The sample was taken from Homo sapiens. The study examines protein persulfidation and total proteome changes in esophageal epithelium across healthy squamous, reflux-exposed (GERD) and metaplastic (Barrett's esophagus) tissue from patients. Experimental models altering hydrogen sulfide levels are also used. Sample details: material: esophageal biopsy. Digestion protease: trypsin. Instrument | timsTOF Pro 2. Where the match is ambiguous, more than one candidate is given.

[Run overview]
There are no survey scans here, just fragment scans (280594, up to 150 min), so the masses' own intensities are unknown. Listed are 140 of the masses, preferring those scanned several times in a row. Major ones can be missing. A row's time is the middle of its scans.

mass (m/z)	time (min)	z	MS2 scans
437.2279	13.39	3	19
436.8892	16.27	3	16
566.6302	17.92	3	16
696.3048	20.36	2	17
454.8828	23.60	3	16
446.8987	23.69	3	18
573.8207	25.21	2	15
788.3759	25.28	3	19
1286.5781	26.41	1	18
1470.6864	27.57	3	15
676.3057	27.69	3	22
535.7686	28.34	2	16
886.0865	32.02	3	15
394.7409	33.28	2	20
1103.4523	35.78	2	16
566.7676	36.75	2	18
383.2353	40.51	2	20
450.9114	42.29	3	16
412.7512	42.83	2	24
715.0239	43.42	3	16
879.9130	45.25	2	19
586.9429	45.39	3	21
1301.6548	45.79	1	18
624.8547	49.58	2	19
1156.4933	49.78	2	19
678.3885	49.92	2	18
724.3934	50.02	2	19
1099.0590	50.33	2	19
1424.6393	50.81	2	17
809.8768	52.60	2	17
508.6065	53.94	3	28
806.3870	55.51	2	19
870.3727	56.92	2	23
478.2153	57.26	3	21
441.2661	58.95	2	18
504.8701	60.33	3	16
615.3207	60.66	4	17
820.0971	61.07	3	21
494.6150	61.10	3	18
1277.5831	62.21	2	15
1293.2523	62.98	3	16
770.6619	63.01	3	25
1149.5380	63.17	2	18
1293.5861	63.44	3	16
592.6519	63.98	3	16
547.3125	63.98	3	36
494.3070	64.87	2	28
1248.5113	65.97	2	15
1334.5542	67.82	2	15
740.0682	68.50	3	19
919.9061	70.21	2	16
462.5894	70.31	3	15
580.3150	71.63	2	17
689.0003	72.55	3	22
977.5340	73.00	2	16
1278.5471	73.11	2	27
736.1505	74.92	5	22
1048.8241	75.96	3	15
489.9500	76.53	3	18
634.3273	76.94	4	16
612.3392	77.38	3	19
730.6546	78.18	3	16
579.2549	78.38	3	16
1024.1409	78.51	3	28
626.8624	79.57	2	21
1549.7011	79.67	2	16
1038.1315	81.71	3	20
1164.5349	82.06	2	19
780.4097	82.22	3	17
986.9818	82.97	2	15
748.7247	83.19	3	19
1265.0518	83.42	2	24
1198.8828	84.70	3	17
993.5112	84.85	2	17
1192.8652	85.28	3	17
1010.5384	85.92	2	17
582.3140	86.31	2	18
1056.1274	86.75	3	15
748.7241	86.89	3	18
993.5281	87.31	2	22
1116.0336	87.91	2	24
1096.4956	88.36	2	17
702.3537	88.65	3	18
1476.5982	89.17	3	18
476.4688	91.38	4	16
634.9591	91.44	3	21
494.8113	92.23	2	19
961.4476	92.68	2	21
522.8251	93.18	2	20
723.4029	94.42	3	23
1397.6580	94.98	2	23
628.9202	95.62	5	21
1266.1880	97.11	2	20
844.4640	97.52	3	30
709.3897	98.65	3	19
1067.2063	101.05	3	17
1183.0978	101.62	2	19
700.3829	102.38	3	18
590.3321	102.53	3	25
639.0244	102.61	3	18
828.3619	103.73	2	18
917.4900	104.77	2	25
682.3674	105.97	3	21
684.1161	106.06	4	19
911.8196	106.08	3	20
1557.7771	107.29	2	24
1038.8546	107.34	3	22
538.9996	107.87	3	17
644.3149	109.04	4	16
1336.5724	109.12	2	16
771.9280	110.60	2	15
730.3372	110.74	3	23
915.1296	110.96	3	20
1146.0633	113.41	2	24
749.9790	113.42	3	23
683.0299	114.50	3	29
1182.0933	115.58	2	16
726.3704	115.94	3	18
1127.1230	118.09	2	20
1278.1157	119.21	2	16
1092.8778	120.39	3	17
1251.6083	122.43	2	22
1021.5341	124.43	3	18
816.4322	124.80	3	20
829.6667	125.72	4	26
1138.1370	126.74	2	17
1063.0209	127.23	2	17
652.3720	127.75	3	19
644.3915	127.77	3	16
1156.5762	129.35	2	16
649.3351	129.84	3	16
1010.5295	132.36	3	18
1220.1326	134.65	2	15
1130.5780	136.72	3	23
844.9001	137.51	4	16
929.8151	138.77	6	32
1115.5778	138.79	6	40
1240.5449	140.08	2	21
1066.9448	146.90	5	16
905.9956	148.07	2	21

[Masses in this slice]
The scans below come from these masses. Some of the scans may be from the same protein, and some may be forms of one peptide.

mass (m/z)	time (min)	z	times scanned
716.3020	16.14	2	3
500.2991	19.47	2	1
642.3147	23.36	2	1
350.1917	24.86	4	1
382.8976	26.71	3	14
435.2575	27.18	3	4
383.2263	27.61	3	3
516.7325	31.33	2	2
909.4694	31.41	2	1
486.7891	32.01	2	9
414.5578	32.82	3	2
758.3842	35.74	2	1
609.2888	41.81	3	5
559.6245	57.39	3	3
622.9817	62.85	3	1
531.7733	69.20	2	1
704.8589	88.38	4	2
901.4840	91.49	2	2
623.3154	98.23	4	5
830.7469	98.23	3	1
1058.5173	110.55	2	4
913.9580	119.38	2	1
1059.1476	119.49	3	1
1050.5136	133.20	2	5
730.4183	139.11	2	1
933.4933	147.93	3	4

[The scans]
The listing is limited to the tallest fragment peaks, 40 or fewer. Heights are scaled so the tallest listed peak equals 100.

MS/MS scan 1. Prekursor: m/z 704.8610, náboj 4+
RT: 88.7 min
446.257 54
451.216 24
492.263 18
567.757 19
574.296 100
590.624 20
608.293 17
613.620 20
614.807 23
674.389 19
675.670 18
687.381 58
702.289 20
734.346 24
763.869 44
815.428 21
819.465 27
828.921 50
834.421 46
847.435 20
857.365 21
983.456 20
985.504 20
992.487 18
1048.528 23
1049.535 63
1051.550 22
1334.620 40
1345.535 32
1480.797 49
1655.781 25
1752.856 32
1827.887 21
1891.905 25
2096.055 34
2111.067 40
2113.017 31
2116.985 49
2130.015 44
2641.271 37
Fragment assignments:
m/z 574.296: y5
m/z 687.381: y6
m/z 763.869: b13^2
m/z 847.435: b8
m/z 983.456: b17-17^2
m/z 985.504: y16^2
m/z 1049.535: y9
m/z 2113.017: b18-17
m/z 2130.015: b18
Likeliest peptide: KIQASTM(ox)AFKQM(ox)EQISQFLQAAER [60%]; else another sequence or form [40%]
From: Transgelin-2 (TAGLN2, P37802), if the peptide is right

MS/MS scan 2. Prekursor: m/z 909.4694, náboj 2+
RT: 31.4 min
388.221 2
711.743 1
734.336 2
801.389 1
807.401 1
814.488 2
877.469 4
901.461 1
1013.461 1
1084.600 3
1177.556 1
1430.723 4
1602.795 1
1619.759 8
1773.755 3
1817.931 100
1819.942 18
Fragment assignments:
m/z 388.221: y4
m/z 734.336: b6
m/z 877.469: precursor-64^2
m/z 1084.600: y10
m/z 1430.723: b12
m/z 1817.931: precursor
Likeliest peptide: M(ox)KLTEDPEKQTLPGSK [60%]; else another sequence or form [40%]
From: Nicotinate phosphoribosyltransferase (NAPRT, Q6XQN6), if the peptide is right

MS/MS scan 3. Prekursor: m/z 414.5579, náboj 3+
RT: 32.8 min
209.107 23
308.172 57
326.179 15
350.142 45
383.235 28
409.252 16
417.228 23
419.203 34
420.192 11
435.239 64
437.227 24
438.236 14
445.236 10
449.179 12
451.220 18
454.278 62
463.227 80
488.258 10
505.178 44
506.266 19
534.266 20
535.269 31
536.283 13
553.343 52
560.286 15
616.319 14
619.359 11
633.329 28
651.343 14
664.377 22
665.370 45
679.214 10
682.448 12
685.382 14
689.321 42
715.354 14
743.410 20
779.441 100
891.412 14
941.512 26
Fragment assignments:
m/z 308.172: int(VAH)
m/z 350.142: b3
m/z 383.235: y3
m/z 454.278: y4
m/z 463.227: b4
m/z 534.266: int(PEVAH)
m/z 553.343: y5
m/z 560.286: b5
m/z 633.329: int(PEVAHV)
m/z 664.377: y6-18
m/z 665.370: y6-17
m/z 689.321: b6
m/z 779.441: y7
Likeliest peptide: DHPLPEVAHVK [99%]
From: Cytochrome c oxidase subunit 4 isoform 1, mitochondrial (COX4I1, P13073)

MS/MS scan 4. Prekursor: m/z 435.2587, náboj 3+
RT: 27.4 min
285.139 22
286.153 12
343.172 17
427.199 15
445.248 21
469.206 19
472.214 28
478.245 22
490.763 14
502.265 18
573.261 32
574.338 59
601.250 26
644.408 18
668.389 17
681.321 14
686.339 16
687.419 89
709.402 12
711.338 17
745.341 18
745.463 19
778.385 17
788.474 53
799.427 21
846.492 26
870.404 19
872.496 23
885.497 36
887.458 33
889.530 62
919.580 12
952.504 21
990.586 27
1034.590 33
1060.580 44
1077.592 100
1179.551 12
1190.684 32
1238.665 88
Fragment assignments:
m/z 574.338: y4
m/z 687.419: y5
m/z 788.474: y6
m/z 872.496: y7-17
m/z 889.530: y7
m/z 990.586: y8
m/z 1060.580: y9-17
m/z 1077.592: y9
m/z 1190.684: y10
Likeliest peptide: IISTTTLN(deam)KRR [40%]; else IISTTTLNKR(cit)R [35%]; else IISTTTLNKRR(cit) [10%]
Localization is not certain.
From: Keratin, type II cytoskeletal 4 (KRT4, P19013) (or a close relative), a common contaminant

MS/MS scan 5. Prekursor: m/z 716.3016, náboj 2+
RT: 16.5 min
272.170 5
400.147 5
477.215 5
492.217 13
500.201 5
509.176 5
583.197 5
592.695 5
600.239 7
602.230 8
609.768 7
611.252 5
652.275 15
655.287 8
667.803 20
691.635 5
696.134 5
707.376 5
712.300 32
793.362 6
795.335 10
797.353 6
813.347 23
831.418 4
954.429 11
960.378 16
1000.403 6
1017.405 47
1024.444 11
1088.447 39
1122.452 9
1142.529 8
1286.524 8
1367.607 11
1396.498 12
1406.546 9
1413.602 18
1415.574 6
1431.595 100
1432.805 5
Fragment assignments:
m/z 272.170: y2
m/z 492.217: y4
m/z 500.201: y9-18^2
m/z 600.239: y11-17^2
m/z 602.230: b7-17
m/z 652.275: y12^2
m/z 655.287: y5
m/z 712.300: y6
m/z 795.335: y7-18
m/z 813.347: y7
m/z 960.378: y8
m/z 1000.403: y9-17
m/z 1017.405: y9
m/z 1024.444: y10-64
m/z 1088.447: y10
m/z 1286.524: y12-17
m/z 1431.595: precursor
Likeliest peptide: GASQAGM(ox)TGYGM(diox)PR [90%]
From: Transgelin-2 (TAGLN2, P37802) (or a close relative)

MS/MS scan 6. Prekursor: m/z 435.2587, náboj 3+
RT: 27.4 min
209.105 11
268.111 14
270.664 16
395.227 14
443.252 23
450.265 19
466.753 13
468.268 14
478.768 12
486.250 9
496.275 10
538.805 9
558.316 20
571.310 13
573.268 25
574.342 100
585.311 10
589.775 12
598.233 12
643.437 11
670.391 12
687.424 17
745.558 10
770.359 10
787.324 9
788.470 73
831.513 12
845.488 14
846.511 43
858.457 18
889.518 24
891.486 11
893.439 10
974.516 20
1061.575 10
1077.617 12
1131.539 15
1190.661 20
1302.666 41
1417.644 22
Fragment assignments:
m/z 574.342: y4
m/z 670.391: y5-17
m/z 687.424: y5
m/z 788.470: y6
m/z 889.518: y7
Likeliest peptide: IISTTTLNKR(cit)R [75%]; else IISTTTLNKRR(cit) [10%]; else another sequence or form [15%]
Localization is not certain.
From: Keratin, type II cytoskeletal 4 (KRT4, P19013) (or a close relative), a common contaminant

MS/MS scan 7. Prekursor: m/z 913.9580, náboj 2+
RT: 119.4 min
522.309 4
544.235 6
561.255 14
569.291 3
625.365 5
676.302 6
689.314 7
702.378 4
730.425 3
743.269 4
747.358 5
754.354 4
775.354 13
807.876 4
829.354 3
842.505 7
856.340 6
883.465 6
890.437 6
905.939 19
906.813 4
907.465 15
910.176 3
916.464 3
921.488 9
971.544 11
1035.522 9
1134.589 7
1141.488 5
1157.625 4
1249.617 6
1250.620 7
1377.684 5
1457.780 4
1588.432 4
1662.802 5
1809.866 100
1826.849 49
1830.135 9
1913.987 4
Fragment assignments:
m/z 702.378: y12^2
m/z 743.269: b6
m/z 842.505: y7
m/z 971.544: y8
Likeliest peptide: M(ox)FETM(ox)AIEIEQLLAR [90%]
From: Golgi SNAP receptor complex member 1 (GOSR1, O95249)

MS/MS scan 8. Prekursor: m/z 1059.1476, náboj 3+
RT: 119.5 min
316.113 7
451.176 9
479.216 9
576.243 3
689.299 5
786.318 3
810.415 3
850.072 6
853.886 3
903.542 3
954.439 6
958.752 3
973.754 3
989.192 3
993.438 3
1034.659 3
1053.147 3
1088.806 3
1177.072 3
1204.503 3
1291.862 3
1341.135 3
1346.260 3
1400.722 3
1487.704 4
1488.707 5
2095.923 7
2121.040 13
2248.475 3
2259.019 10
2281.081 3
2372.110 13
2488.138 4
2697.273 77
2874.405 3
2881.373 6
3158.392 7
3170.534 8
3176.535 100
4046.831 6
Fragment assignments:
m/z 316.113: b3
m/z 479.216: int(DLSY)
m/z 786.318: b7-18
m/z 1053.147: precursor-18^3
m/z 1487.704: b12
m/z 1488.707: b12 13C
m/z 2095.923: y17
m/z 2259.019: y18
m/z 2372.110: y19
m/z 2697.273: y22
Likeliest peptide: AEDYPIDLYYLMDLSYSM(diox)KDDLENVK [20%]; else AEDYPIDLYYLM(diox)DLSYSMKDDLENVK [15%]; else another sequence or form [65%]
Localization is not certain.
From: Integrin beta-1 (ITGB1, P05556), if the peptide is right

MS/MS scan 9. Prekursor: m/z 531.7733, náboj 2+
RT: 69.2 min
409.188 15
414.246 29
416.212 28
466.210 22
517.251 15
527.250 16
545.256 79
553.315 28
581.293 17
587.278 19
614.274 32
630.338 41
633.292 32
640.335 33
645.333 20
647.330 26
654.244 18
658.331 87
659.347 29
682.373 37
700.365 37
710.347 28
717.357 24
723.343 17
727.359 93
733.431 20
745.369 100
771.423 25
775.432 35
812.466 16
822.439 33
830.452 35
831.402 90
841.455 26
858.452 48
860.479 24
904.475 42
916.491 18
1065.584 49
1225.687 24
Fragment assignments:
m/z 416.212: b4
m/z 527.250: b5-18
m/z 545.256: b5
m/z 630.338: a6
m/z 647.330: y5
m/z 658.331: b6
m/z 727.359: b7-18
m/z 745.369: b7
m/z 775.432: y6
m/z 830.452: a8
m/z 858.452: b8
m/z 904.475: y7
Likeliest peptide: SAEKEISLW [99%]
From: Nucleoside diphosphate kinase B (NME2, P22392)

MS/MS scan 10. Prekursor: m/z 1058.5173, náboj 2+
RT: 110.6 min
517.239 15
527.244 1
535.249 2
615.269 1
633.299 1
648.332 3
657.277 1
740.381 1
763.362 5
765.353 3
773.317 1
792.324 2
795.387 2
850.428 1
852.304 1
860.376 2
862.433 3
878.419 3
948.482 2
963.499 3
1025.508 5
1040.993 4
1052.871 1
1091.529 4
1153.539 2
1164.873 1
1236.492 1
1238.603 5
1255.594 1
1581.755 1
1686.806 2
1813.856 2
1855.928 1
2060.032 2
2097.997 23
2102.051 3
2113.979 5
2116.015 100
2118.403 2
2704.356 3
Fragment assignments:
m/z 517.239: y4-18
m/z 535.249: y4
m/z 633.299: b6-17
m/z 648.332: y5
m/z 763.362: y6
m/z 765.353: b7
m/z 850.428: a8
m/z 862.433: y7
m/z 878.419: b8
m/z 948.482: y16^2
m/z 1025.508: b9
m/z 1091.529: y9
m/z 1153.539: b10
m/z 1238.603: y10
m/z 1581.755: b14
m/z 2116.015: precursor
Likeliest peptide: YGINTTDIFQTVDLW(ox)EGK [70%]; else another sequence or form [30%]
From: Transgelin-2 (TAGLN2, P37802), if the peptide is right

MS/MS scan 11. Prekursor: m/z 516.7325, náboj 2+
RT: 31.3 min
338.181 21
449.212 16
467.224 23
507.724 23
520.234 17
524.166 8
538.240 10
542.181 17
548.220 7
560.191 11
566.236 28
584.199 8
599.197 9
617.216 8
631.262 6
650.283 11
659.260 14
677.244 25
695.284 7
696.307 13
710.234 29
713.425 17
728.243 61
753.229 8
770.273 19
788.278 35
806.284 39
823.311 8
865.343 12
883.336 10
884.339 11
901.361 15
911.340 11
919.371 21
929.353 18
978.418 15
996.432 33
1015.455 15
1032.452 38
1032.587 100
Fragment assignments:
m/z 338.181: y2
m/z 449.212: y3-18
m/z 467.224: y3
m/z 507.724: precursor-18^2
m/z 538.240: a5
m/z 548.220: b5-18
m/z 566.236: b5
m/z 677.244: y5
m/z 695.284: b6
m/z 788.278: y6-18
m/z 806.284: y6
m/z 901.361: y7-18
m/z 919.371: y7
m/z 1032.452: precursor
Likeliest peptide: LLEGEEYR and an aluminium ion in place of three protons (+23.958 Da), position not fixed by the fragments [90%]
From: Keratin, type II cytoskeletal 4 (KRT4, P19013) (or a close relative), a common contaminant

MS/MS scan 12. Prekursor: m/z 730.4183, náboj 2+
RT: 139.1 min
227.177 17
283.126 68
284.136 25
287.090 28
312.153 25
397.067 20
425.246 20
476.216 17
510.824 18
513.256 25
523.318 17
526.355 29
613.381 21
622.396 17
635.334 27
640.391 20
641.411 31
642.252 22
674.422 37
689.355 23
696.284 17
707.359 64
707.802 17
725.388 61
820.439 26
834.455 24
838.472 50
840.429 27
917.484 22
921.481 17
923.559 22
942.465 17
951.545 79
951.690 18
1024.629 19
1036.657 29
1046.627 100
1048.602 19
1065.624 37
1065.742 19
Fragment assignments:
m/z 227.177: b2
m/z 283.126: y2
m/z 312.153: int(PVD)
m/z 526.355: b5
m/z 640.391: b6
m/z 820.439: y7
m/z 951.545: b9
m/z 1046.627: b10-18
Likeliest peptide: LLIVSNPVDILTY [70%]; else another sequence or form [30%]
From: L-lactate dehydrogenase A chain (LDHA, P00338) (or a close relative), if the peptide is right

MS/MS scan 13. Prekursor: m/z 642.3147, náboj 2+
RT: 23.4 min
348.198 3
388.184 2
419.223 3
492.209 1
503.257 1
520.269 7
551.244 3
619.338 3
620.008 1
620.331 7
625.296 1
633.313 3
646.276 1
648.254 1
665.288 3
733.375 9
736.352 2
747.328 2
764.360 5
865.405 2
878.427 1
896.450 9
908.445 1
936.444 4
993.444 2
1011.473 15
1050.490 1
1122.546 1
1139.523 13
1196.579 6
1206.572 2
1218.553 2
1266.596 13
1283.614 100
Fragment assignments:
m/z 388.184: b4
m/z 419.223: y4
m/z 492.209: int(DYNV)
m/z 520.269: y5
m/z 551.244: b5
m/z 619.338: y6
m/z 633.313: precursor-18^2
m/z 648.254: b6-17
m/z 665.288: b6
m/z 733.375: y7
m/z 747.328: b7-17
m/z 764.360: b7
m/z 865.405: b8
m/z 878.427: y8-18
m/z 896.450: y8
m/z 908.445: a9
m/z 936.444: b9
m/z 993.444: y9-18
m/z 1011.473: y9
m/z 1050.490: b10
m/z 1122.546: y10-17
m/z 1196.579: y11
m/z 1283.614: precursor
Likeliest peptide: SGKDYNVTANSK [99%]
From: L-lactate dehydrogenase A chain (LDHA, P00338)

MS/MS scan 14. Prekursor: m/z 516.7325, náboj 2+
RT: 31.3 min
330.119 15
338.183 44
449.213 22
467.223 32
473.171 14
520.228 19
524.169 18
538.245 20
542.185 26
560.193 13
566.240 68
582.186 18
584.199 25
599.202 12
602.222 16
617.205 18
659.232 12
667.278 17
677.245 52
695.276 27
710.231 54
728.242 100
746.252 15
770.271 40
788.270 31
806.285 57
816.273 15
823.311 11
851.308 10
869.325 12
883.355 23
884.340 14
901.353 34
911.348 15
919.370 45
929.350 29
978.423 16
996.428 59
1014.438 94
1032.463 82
The same precursor as scan 11 and at about the same time. A modification may sit on another residue here, which would move the fragments between the two sites. The peaks in common include scan 11's b5, b6, y2, y3, y6 and y7.
Fragment assignments:
m/z 338.183: y2
m/z 449.213: y3-18
m/z 467.223: y3
m/z 538.245: a5
m/z 566.240: b5
m/z 695.276: b6
m/z 788.270: y6-18
m/z 806.285: y6
m/z 901.353: y7-18
m/z 919.370: y7
Likeliest peptide: LLEGEEYR with an aluminium ion in place of three protons (+23.958 Da) (unlocalised) [90%]
From: Keratin, type II cytoskeletal 4 (KRT4, P19013) (or a close relative), a common contaminant

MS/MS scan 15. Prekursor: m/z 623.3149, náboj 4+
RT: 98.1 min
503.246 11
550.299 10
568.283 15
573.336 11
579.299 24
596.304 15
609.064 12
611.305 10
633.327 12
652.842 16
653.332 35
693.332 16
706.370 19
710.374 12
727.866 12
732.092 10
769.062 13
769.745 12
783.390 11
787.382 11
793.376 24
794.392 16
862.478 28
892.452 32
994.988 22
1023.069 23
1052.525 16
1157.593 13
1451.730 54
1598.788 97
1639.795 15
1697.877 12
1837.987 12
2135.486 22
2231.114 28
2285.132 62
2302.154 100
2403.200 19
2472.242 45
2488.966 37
Fragment assignments:
m/z 579.299: y11^2
m/z 652.842: y12^2
m/z 706.370: y18^3
m/z 793.376: b7
m/z 862.478: y8
m/z 892.452: b8
m/z 994.988: y17^2
m/z 1157.593: y11
m/z 1451.730: y13
m/z 1598.788: y14
m/z 1697.877: y15
m/z 2231.114: y19
m/z 2285.132: y20-17
m/z 2302.154: y20
m/z 2403.200: y21
Likeliest peptide: STANKYQVFFFGTHETAFLGPK [99%]
From: Hepatoma-derived growth factor (HDGF, P51858)

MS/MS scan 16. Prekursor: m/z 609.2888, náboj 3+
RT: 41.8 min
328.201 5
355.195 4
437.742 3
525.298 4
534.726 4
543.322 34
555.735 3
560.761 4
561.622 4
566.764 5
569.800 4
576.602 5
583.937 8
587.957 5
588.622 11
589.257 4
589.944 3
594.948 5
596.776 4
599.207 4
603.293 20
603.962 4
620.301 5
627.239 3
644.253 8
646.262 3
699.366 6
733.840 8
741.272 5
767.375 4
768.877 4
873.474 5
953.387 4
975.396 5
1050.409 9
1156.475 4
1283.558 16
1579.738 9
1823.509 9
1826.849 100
Fragment assignments: no ion series assigned
Likeliest peptide: not identified

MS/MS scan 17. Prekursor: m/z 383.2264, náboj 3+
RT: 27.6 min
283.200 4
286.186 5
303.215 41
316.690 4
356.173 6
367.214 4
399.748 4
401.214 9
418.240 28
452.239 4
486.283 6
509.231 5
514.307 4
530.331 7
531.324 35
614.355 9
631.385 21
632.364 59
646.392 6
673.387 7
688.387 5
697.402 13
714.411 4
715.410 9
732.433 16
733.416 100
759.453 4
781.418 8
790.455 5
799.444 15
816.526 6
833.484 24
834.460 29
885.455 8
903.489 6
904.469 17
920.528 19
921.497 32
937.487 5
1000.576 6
Fragment assignments:
m/z 286.186: y2-17
m/z 303.215: y2
m/z 316.690: y5^2
m/z 367.214: y6^2
m/z 401.214: y3-17
m/z 418.240: y3
m/z 531.324: y4
m/z 614.355: y5-18
m/z 632.364: y5
m/z 715.410: y6-18
m/z 733.416: y6
m/z 834.460: y7
m/z 903.489: y8-18
m/z 904.469: y8-17
m/z 921.497: y8
Likeliest peptide: IISTTTLN(deam)KR [99%]
From: Keratin, type II cytoskeletal 4 (KRT4, P19013) (or a close relative), a common contaminant

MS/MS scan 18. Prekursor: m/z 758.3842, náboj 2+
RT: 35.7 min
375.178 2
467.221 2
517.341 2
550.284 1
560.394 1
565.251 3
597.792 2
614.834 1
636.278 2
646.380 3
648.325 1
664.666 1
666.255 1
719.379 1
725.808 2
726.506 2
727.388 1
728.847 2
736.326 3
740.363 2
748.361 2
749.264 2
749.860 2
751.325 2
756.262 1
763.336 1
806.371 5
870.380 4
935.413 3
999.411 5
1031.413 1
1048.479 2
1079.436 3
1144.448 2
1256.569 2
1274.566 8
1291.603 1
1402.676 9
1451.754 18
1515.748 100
Fragment assignments:
m/z 517.341: b4
m/z 565.251: y4
m/z 636.278: y5
m/z 646.380: b5
m/z 749.860: precursor-17^2
m/z 806.371: y7-64
m/z 870.380: y7
m/z 935.413: y8-64
m/z 999.411: y8
m/z 1256.569: y10-18
m/z 1274.566: y10
m/z 1402.676: y11
m/z 1515.748: precursor
Likeliest peptide: IKFKESFAEM(ox)NR [99%]
From: Cytochrome c oxidase subunit 4 isoform 1, mitochondrial (COX4I1, P13073)

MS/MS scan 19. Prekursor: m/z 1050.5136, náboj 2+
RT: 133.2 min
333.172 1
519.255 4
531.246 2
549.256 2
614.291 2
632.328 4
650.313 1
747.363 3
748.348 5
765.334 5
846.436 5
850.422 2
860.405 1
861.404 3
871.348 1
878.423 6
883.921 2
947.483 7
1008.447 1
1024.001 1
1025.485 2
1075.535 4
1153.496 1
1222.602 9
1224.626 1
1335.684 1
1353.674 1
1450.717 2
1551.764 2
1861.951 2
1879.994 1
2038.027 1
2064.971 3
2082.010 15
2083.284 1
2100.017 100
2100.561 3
Fragment assignments:
m/z 333.172: y3
m/z 519.255: y4
m/z 531.246: b5-18
m/z 549.256: b5
m/z 632.328: y5
m/z 650.313: b6
m/z 747.363: y6
m/z 765.334: b7
m/z 846.436: y7
m/z 850.422: a8
m/z 860.405: b8-18
m/z 861.404: b8-17
m/z 878.423: b8
m/z 883.921: y15^2
m/z 947.483: y8
m/z 1008.447: b9-17
m/z 1025.485: b9
m/z 1075.535: y9
m/z 1222.602: y10
m/z 1335.684: y11
m/z 1353.674: b12
m/z 1450.717: y12
m/z 1551.764: y13
m/z 1861.951: y16-18
m/z 2100.017: precursor
Likeliest peptide: YGINTTDIFQTVDLWEGK [99%]
From: Transgelin-2 (TAGLN2, P37802)

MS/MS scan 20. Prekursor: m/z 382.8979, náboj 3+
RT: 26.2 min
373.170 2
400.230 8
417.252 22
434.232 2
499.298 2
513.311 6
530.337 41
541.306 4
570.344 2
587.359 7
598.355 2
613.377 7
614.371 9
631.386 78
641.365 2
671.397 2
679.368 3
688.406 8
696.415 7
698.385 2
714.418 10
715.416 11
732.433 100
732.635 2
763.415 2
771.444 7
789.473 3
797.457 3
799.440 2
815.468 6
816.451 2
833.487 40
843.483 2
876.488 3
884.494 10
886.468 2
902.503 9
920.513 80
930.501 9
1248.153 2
Relative to scan 17, this peptide measures about 0.99 Da lighter. Shifted by that mass: scan 17's y3 to 417.252, y4 to 530.337, y5 to 631.386, y6 to 732.433, y7 to 833.487.
Fragment assignments:
m/z 400.230: y3-17
m/z 417.252: y3
m/z 513.311: y4-17
m/z 530.337: y4
m/z 613.377: y5-18
m/z 631.386: y5
m/z 714.418: y6-18
m/z 715.416: y6-17
m/z 732.433: y6
m/z 815.468: y7-18
m/z 816.451: y7-17
m/z 833.487: y7
m/z 902.503: y8-18
m/z 920.513: y8
Likeliest peptide: IISTTTLNKR [99%]
From: Keratin, type II cytoskeletal 4 (KRT4, P19013) (or a close relative), a common contaminant

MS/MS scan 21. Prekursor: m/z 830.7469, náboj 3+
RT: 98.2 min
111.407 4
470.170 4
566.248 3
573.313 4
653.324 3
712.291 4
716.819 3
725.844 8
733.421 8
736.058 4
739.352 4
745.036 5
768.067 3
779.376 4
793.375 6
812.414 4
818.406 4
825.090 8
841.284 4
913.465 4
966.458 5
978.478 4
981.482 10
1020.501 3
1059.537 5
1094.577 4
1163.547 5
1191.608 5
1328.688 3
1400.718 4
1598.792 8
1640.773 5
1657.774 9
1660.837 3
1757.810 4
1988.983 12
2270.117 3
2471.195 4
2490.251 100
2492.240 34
Fragment assignments:
m/z 733.421: y7
m/z 793.375: b7
m/z 913.465: y16^2
m/z 1598.792: y14
m/z 1757.810: b15
m/z 1988.983: y17
Likeliest peptide: STANKYQVFFFGTHETAFLGPK [60%]; else another sequence or form [40%]
From: Hepatoma-derived growth factor (HDGF, P51858), if the peptide is right

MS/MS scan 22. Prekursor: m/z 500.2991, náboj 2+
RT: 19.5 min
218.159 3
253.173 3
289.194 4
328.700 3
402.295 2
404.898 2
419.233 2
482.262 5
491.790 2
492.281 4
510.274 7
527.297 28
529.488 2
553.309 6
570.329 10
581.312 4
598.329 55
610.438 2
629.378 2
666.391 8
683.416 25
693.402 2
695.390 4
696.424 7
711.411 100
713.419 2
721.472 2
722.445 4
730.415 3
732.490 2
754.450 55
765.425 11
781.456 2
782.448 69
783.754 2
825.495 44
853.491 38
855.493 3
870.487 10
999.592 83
Fragment assignments:
m/z 491.790: precursor-17^2
m/z 510.274: b4-17
m/z 527.297: b4
m/z 581.312: b5-17
m/z 598.329: b5
m/z 683.416: a6
m/z 693.402: b6-18
m/z 711.411: b6
m/z 730.415: y7
m/z 765.425: b7-17
m/z 782.448: b7
m/z 825.495: y8-18
m/z 853.491: b8
m/z 999.592: precursor
Likeliest peptide: RLQEALAAK [99%]
From: Golgin subfamily A member 3 (GOLGA3, Q08378)

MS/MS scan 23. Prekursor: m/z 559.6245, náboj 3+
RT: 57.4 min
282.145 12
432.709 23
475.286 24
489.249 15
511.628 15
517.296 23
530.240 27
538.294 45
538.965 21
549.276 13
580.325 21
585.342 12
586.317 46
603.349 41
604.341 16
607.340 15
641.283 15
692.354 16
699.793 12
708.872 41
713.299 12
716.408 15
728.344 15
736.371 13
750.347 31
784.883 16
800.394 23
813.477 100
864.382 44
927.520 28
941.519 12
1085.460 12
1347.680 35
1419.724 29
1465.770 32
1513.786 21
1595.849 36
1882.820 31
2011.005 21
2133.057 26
Fragment assignments:
m/z 432.709: b7^2
m/z 475.286: y5
m/z 489.249: int(M(ox)KVN)
m/z 538.294: precursor-64^3
m/z 585.342: y6-18
m/z 586.317: y6-17
m/z 603.349: y6
m/z 708.872: y13^2
m/z 750.347: b6
m/z 800.394: b7-64
m/z 813.477: y8
m/z 864.382: b7
m/z 927.520: y9
Likeliest peptide: M(ox)LDM(ox)KVNPIQGLASK [90%]
From: Cytochrome c oxidase subunit 4 isoform 1, mitochondrial (COX4I1, P13073)

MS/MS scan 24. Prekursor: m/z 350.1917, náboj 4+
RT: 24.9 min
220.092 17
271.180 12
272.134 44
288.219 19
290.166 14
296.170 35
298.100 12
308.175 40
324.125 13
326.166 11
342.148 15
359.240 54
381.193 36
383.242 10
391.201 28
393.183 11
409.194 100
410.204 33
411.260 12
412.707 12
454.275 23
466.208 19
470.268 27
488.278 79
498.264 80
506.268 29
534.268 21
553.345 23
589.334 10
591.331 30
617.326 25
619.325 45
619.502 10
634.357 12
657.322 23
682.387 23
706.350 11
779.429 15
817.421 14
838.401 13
Relative to scan 3, the neutral mass is about 156.09 Da heavier. The peaks in common include scan 3's y3, y4, y5 and y7. Shifted by that mass: that scan's b4 to 619.325 (b5 here).
Fragment assignments:
m/z 272.134: b2
m/z 381.193: a3
m/z 383.242: y3
m/z 409.194: b3
m/z 454.275: y4
m/z 534.268: int(PEVAH)
m/z 553.345: y5
m/z 591.331: a5
m/z 617.326: b11-18^2
m/z 619.325: b5
m/z 682.387: y6
m/z 779.429: y7
Likeliest peptide: RDHPLPEVAHVK [90%]
From: Cytochrome c oxidase subunit 4 isoform 1, mitochondrial (COX4I1, P13073)

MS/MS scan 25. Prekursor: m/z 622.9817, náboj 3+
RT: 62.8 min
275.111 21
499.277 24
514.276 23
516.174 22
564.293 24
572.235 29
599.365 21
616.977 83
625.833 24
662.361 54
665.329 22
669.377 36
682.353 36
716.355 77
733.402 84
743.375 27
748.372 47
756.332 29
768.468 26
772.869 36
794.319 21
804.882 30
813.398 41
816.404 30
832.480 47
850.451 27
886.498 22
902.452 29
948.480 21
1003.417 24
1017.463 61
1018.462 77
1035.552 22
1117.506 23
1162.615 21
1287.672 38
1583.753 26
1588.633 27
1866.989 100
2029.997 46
Fragment assignments:
m/z 616.977: precursor-18^3
m/z 662.361: y5
m/z 682.353: y12^2
m/z 733.402: y6
m/z 768.468: y7-64
m/z 804.882: y14-17^2
m/z 813.398: y14^2
m/z 832.480: y7
m/z 1017.463: b9-18
m/z 1018.462: b9-17
m/z 1117.506: b10-17
m/z 1162.615: y10
Likeliest peptide: QLDFNSSKDVAVM(ox)QLR [90%]
From: Coatomer subunit alpha (COPA, P53621)

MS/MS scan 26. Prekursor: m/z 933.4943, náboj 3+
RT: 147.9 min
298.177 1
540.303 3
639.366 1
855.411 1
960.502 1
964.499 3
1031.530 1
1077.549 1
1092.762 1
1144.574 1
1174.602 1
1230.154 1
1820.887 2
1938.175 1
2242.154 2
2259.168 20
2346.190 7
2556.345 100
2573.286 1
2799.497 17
Fragment assignments:
m/z 298.177: int(PLS)
m/z 540.303: b5
m/z 960.502: y19^2
m/z 964.499: y8
m/z 1230.154: y24^2
m/z 2242.154: y22-17
m/z 2259.168: y22
m/z 2346.190: y23
m/z 2556.345: y25
Likeliest peptide: IEPLSPELVAAASAVADSLPFDKQTTK [60%]; else another sequence or form [40%]
From: Small ribosomal subunit protein mS31 (MRPS31, Q92665), if the peptide is right

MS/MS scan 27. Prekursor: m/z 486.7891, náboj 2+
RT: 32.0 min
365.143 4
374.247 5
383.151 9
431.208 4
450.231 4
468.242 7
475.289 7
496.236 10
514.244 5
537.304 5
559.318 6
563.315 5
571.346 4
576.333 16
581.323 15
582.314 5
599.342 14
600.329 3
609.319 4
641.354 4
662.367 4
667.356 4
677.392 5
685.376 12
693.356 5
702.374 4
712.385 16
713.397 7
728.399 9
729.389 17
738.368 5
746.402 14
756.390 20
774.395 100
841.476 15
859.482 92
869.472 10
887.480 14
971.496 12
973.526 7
Fragment assignments:
m/z 374.247: y3
m/z 475.289: y4
m/z 559.318: y5-17
m/z 571.346: a6
m/z 576.333: y5
m/z 581.323: b6-18
m/z 599.342: b6
m/z 677.392: y6
m/z 728.399: y7-18
m/z 729.389: y7-17
m/z 746.402: y7
m/z 841.476: y8-18
m/z 859.482: y8
Likeliest peptide: IIS(-h2o)TTTLNK [75%]; else IIST(-h2o)TTLNK [15%]
Localization is not certain.
From: Keratin, type II cytoskeletal 4 (KRT4, P19013) (or a close relative), a common contaminant

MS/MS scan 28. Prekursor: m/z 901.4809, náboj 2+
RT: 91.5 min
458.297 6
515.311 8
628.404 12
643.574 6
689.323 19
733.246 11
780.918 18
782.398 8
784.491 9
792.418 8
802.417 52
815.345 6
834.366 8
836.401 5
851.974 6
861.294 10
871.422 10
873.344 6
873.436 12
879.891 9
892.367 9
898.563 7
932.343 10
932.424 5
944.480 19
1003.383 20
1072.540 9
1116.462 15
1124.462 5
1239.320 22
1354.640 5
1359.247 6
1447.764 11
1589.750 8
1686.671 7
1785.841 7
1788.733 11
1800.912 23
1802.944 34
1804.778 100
Fragment assignments:
m/z 458.297: y4
m/z 515.311: y5
m/z 628.404: y6
m/z 784.491: y8
Likeliest peptide: EIISEM(ox)GELGVLGPTIK [90%]
From: Glutaryl-CoA dehydrogenase, mitochondrial (GCDH, Q92947)

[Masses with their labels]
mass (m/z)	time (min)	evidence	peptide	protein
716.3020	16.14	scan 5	GASQAGM(ox)TGYGM(diox)PR	TAGLN2 (or a close relative)
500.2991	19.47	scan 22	RLQEALAAK	GOLGA3
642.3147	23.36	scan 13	SGKDYNVTANSK	LDHA
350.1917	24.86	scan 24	RDHPLPEVAHVK	COX4I1
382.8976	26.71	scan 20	IISTTTLNKR	KRT4 (or a close relative), a contaminant
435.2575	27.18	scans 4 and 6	IISTTTLNKR(cit)R (site uncertain)	KRT4 (or a close relative), a contaminant
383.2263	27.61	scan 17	IISTTTLN(deam)KR	KRT4 (or a close relative), a contaminant
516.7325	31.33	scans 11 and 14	LLEGEEYR with an aluminium ion in place of three protons (+23.958 Da); the site is not settled	KRT4 (or a close relative), a contaminant
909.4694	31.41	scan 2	M(ox)KLTEDPEKQTLPGSK (uncertain)	NAPRT, if the peptide is right
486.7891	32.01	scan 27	IIS(-h2o)TTTLNK (site uncertain)	KRT4 (or a close relative), a contaminant
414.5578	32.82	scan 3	DHPLPEVAHVK	COX4I1
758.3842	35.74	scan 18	IKFKESFAEM(ox)NR	COX4I1
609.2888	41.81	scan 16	unknown	-
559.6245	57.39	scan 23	M(ox)LDM(ox)KVNPIQGLASK	COX4I1
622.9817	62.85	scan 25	QLDFNSSKDVAVM(ox)QLR	COPA
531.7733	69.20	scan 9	SAEKEISLW	NME2
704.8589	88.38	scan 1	KIQASTM(ox)AFKQM(ox)EQISQFLQAAER (uncertain)	TAGLN2, if the peptide is right
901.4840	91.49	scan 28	EIISEM(ox)GELGVLGPTIK	GCDH
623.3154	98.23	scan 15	STANKYQVFFFGTHETAFLGPK	HDGF
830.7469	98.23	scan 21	STANKYQVFFFGTHETAFLGPK (uncertain)	HDGF, if the peptide is right
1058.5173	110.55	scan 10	YGINTTDIFQTVDLW(ox)EGK (uncertain)	TAGLN2, if the peptide is right
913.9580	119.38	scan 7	M(ox)FETM(ox)AIEIEQLLAR	GOSR1
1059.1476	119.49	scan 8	AEDYPIDLYYLMDLSYSM(diox)KDDLENVK (only a guess)	ITGB1, if the peptide is right
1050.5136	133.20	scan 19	YGINTTDIFQTVDLWEGK	TAGLN2
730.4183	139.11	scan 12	LLIVSNPVDILTY (uncertain)	LDHA (or a close relative), if the peptide is right
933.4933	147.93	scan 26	IEPLSPELVAAASAVADSLPFDKQTTK (uncertain)	MRPS31, if the peptide is right

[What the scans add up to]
- Scans 3, 18, 23 and 24: 4 peptides of Cytochrome c oxidase subunit 4 isoform 1, mitochondrial (COX4I1, P13073). These scans cover residues 42-53, 84-95 and 145-159 of its 169 residues.
- Scans 4, 6, 11, 14, 17, 20 and 27: 4 peptides of Keratin, type II cytoskeletal 4 (KRT4, P19013), a common contaminant. These scans cover residues 442-449 and 510-520 of its 520 residues. 1 of the peptides could also come from a close relative.
- Scans 5 and 19: 2 peptides of Transgelin-2 (TAGLN2, P37802). These scans cover residues 103-120 and 183-196 of its 199 residues. 1 of the peptides could also come from a close relative. Scans 1 and 10 may belong here too.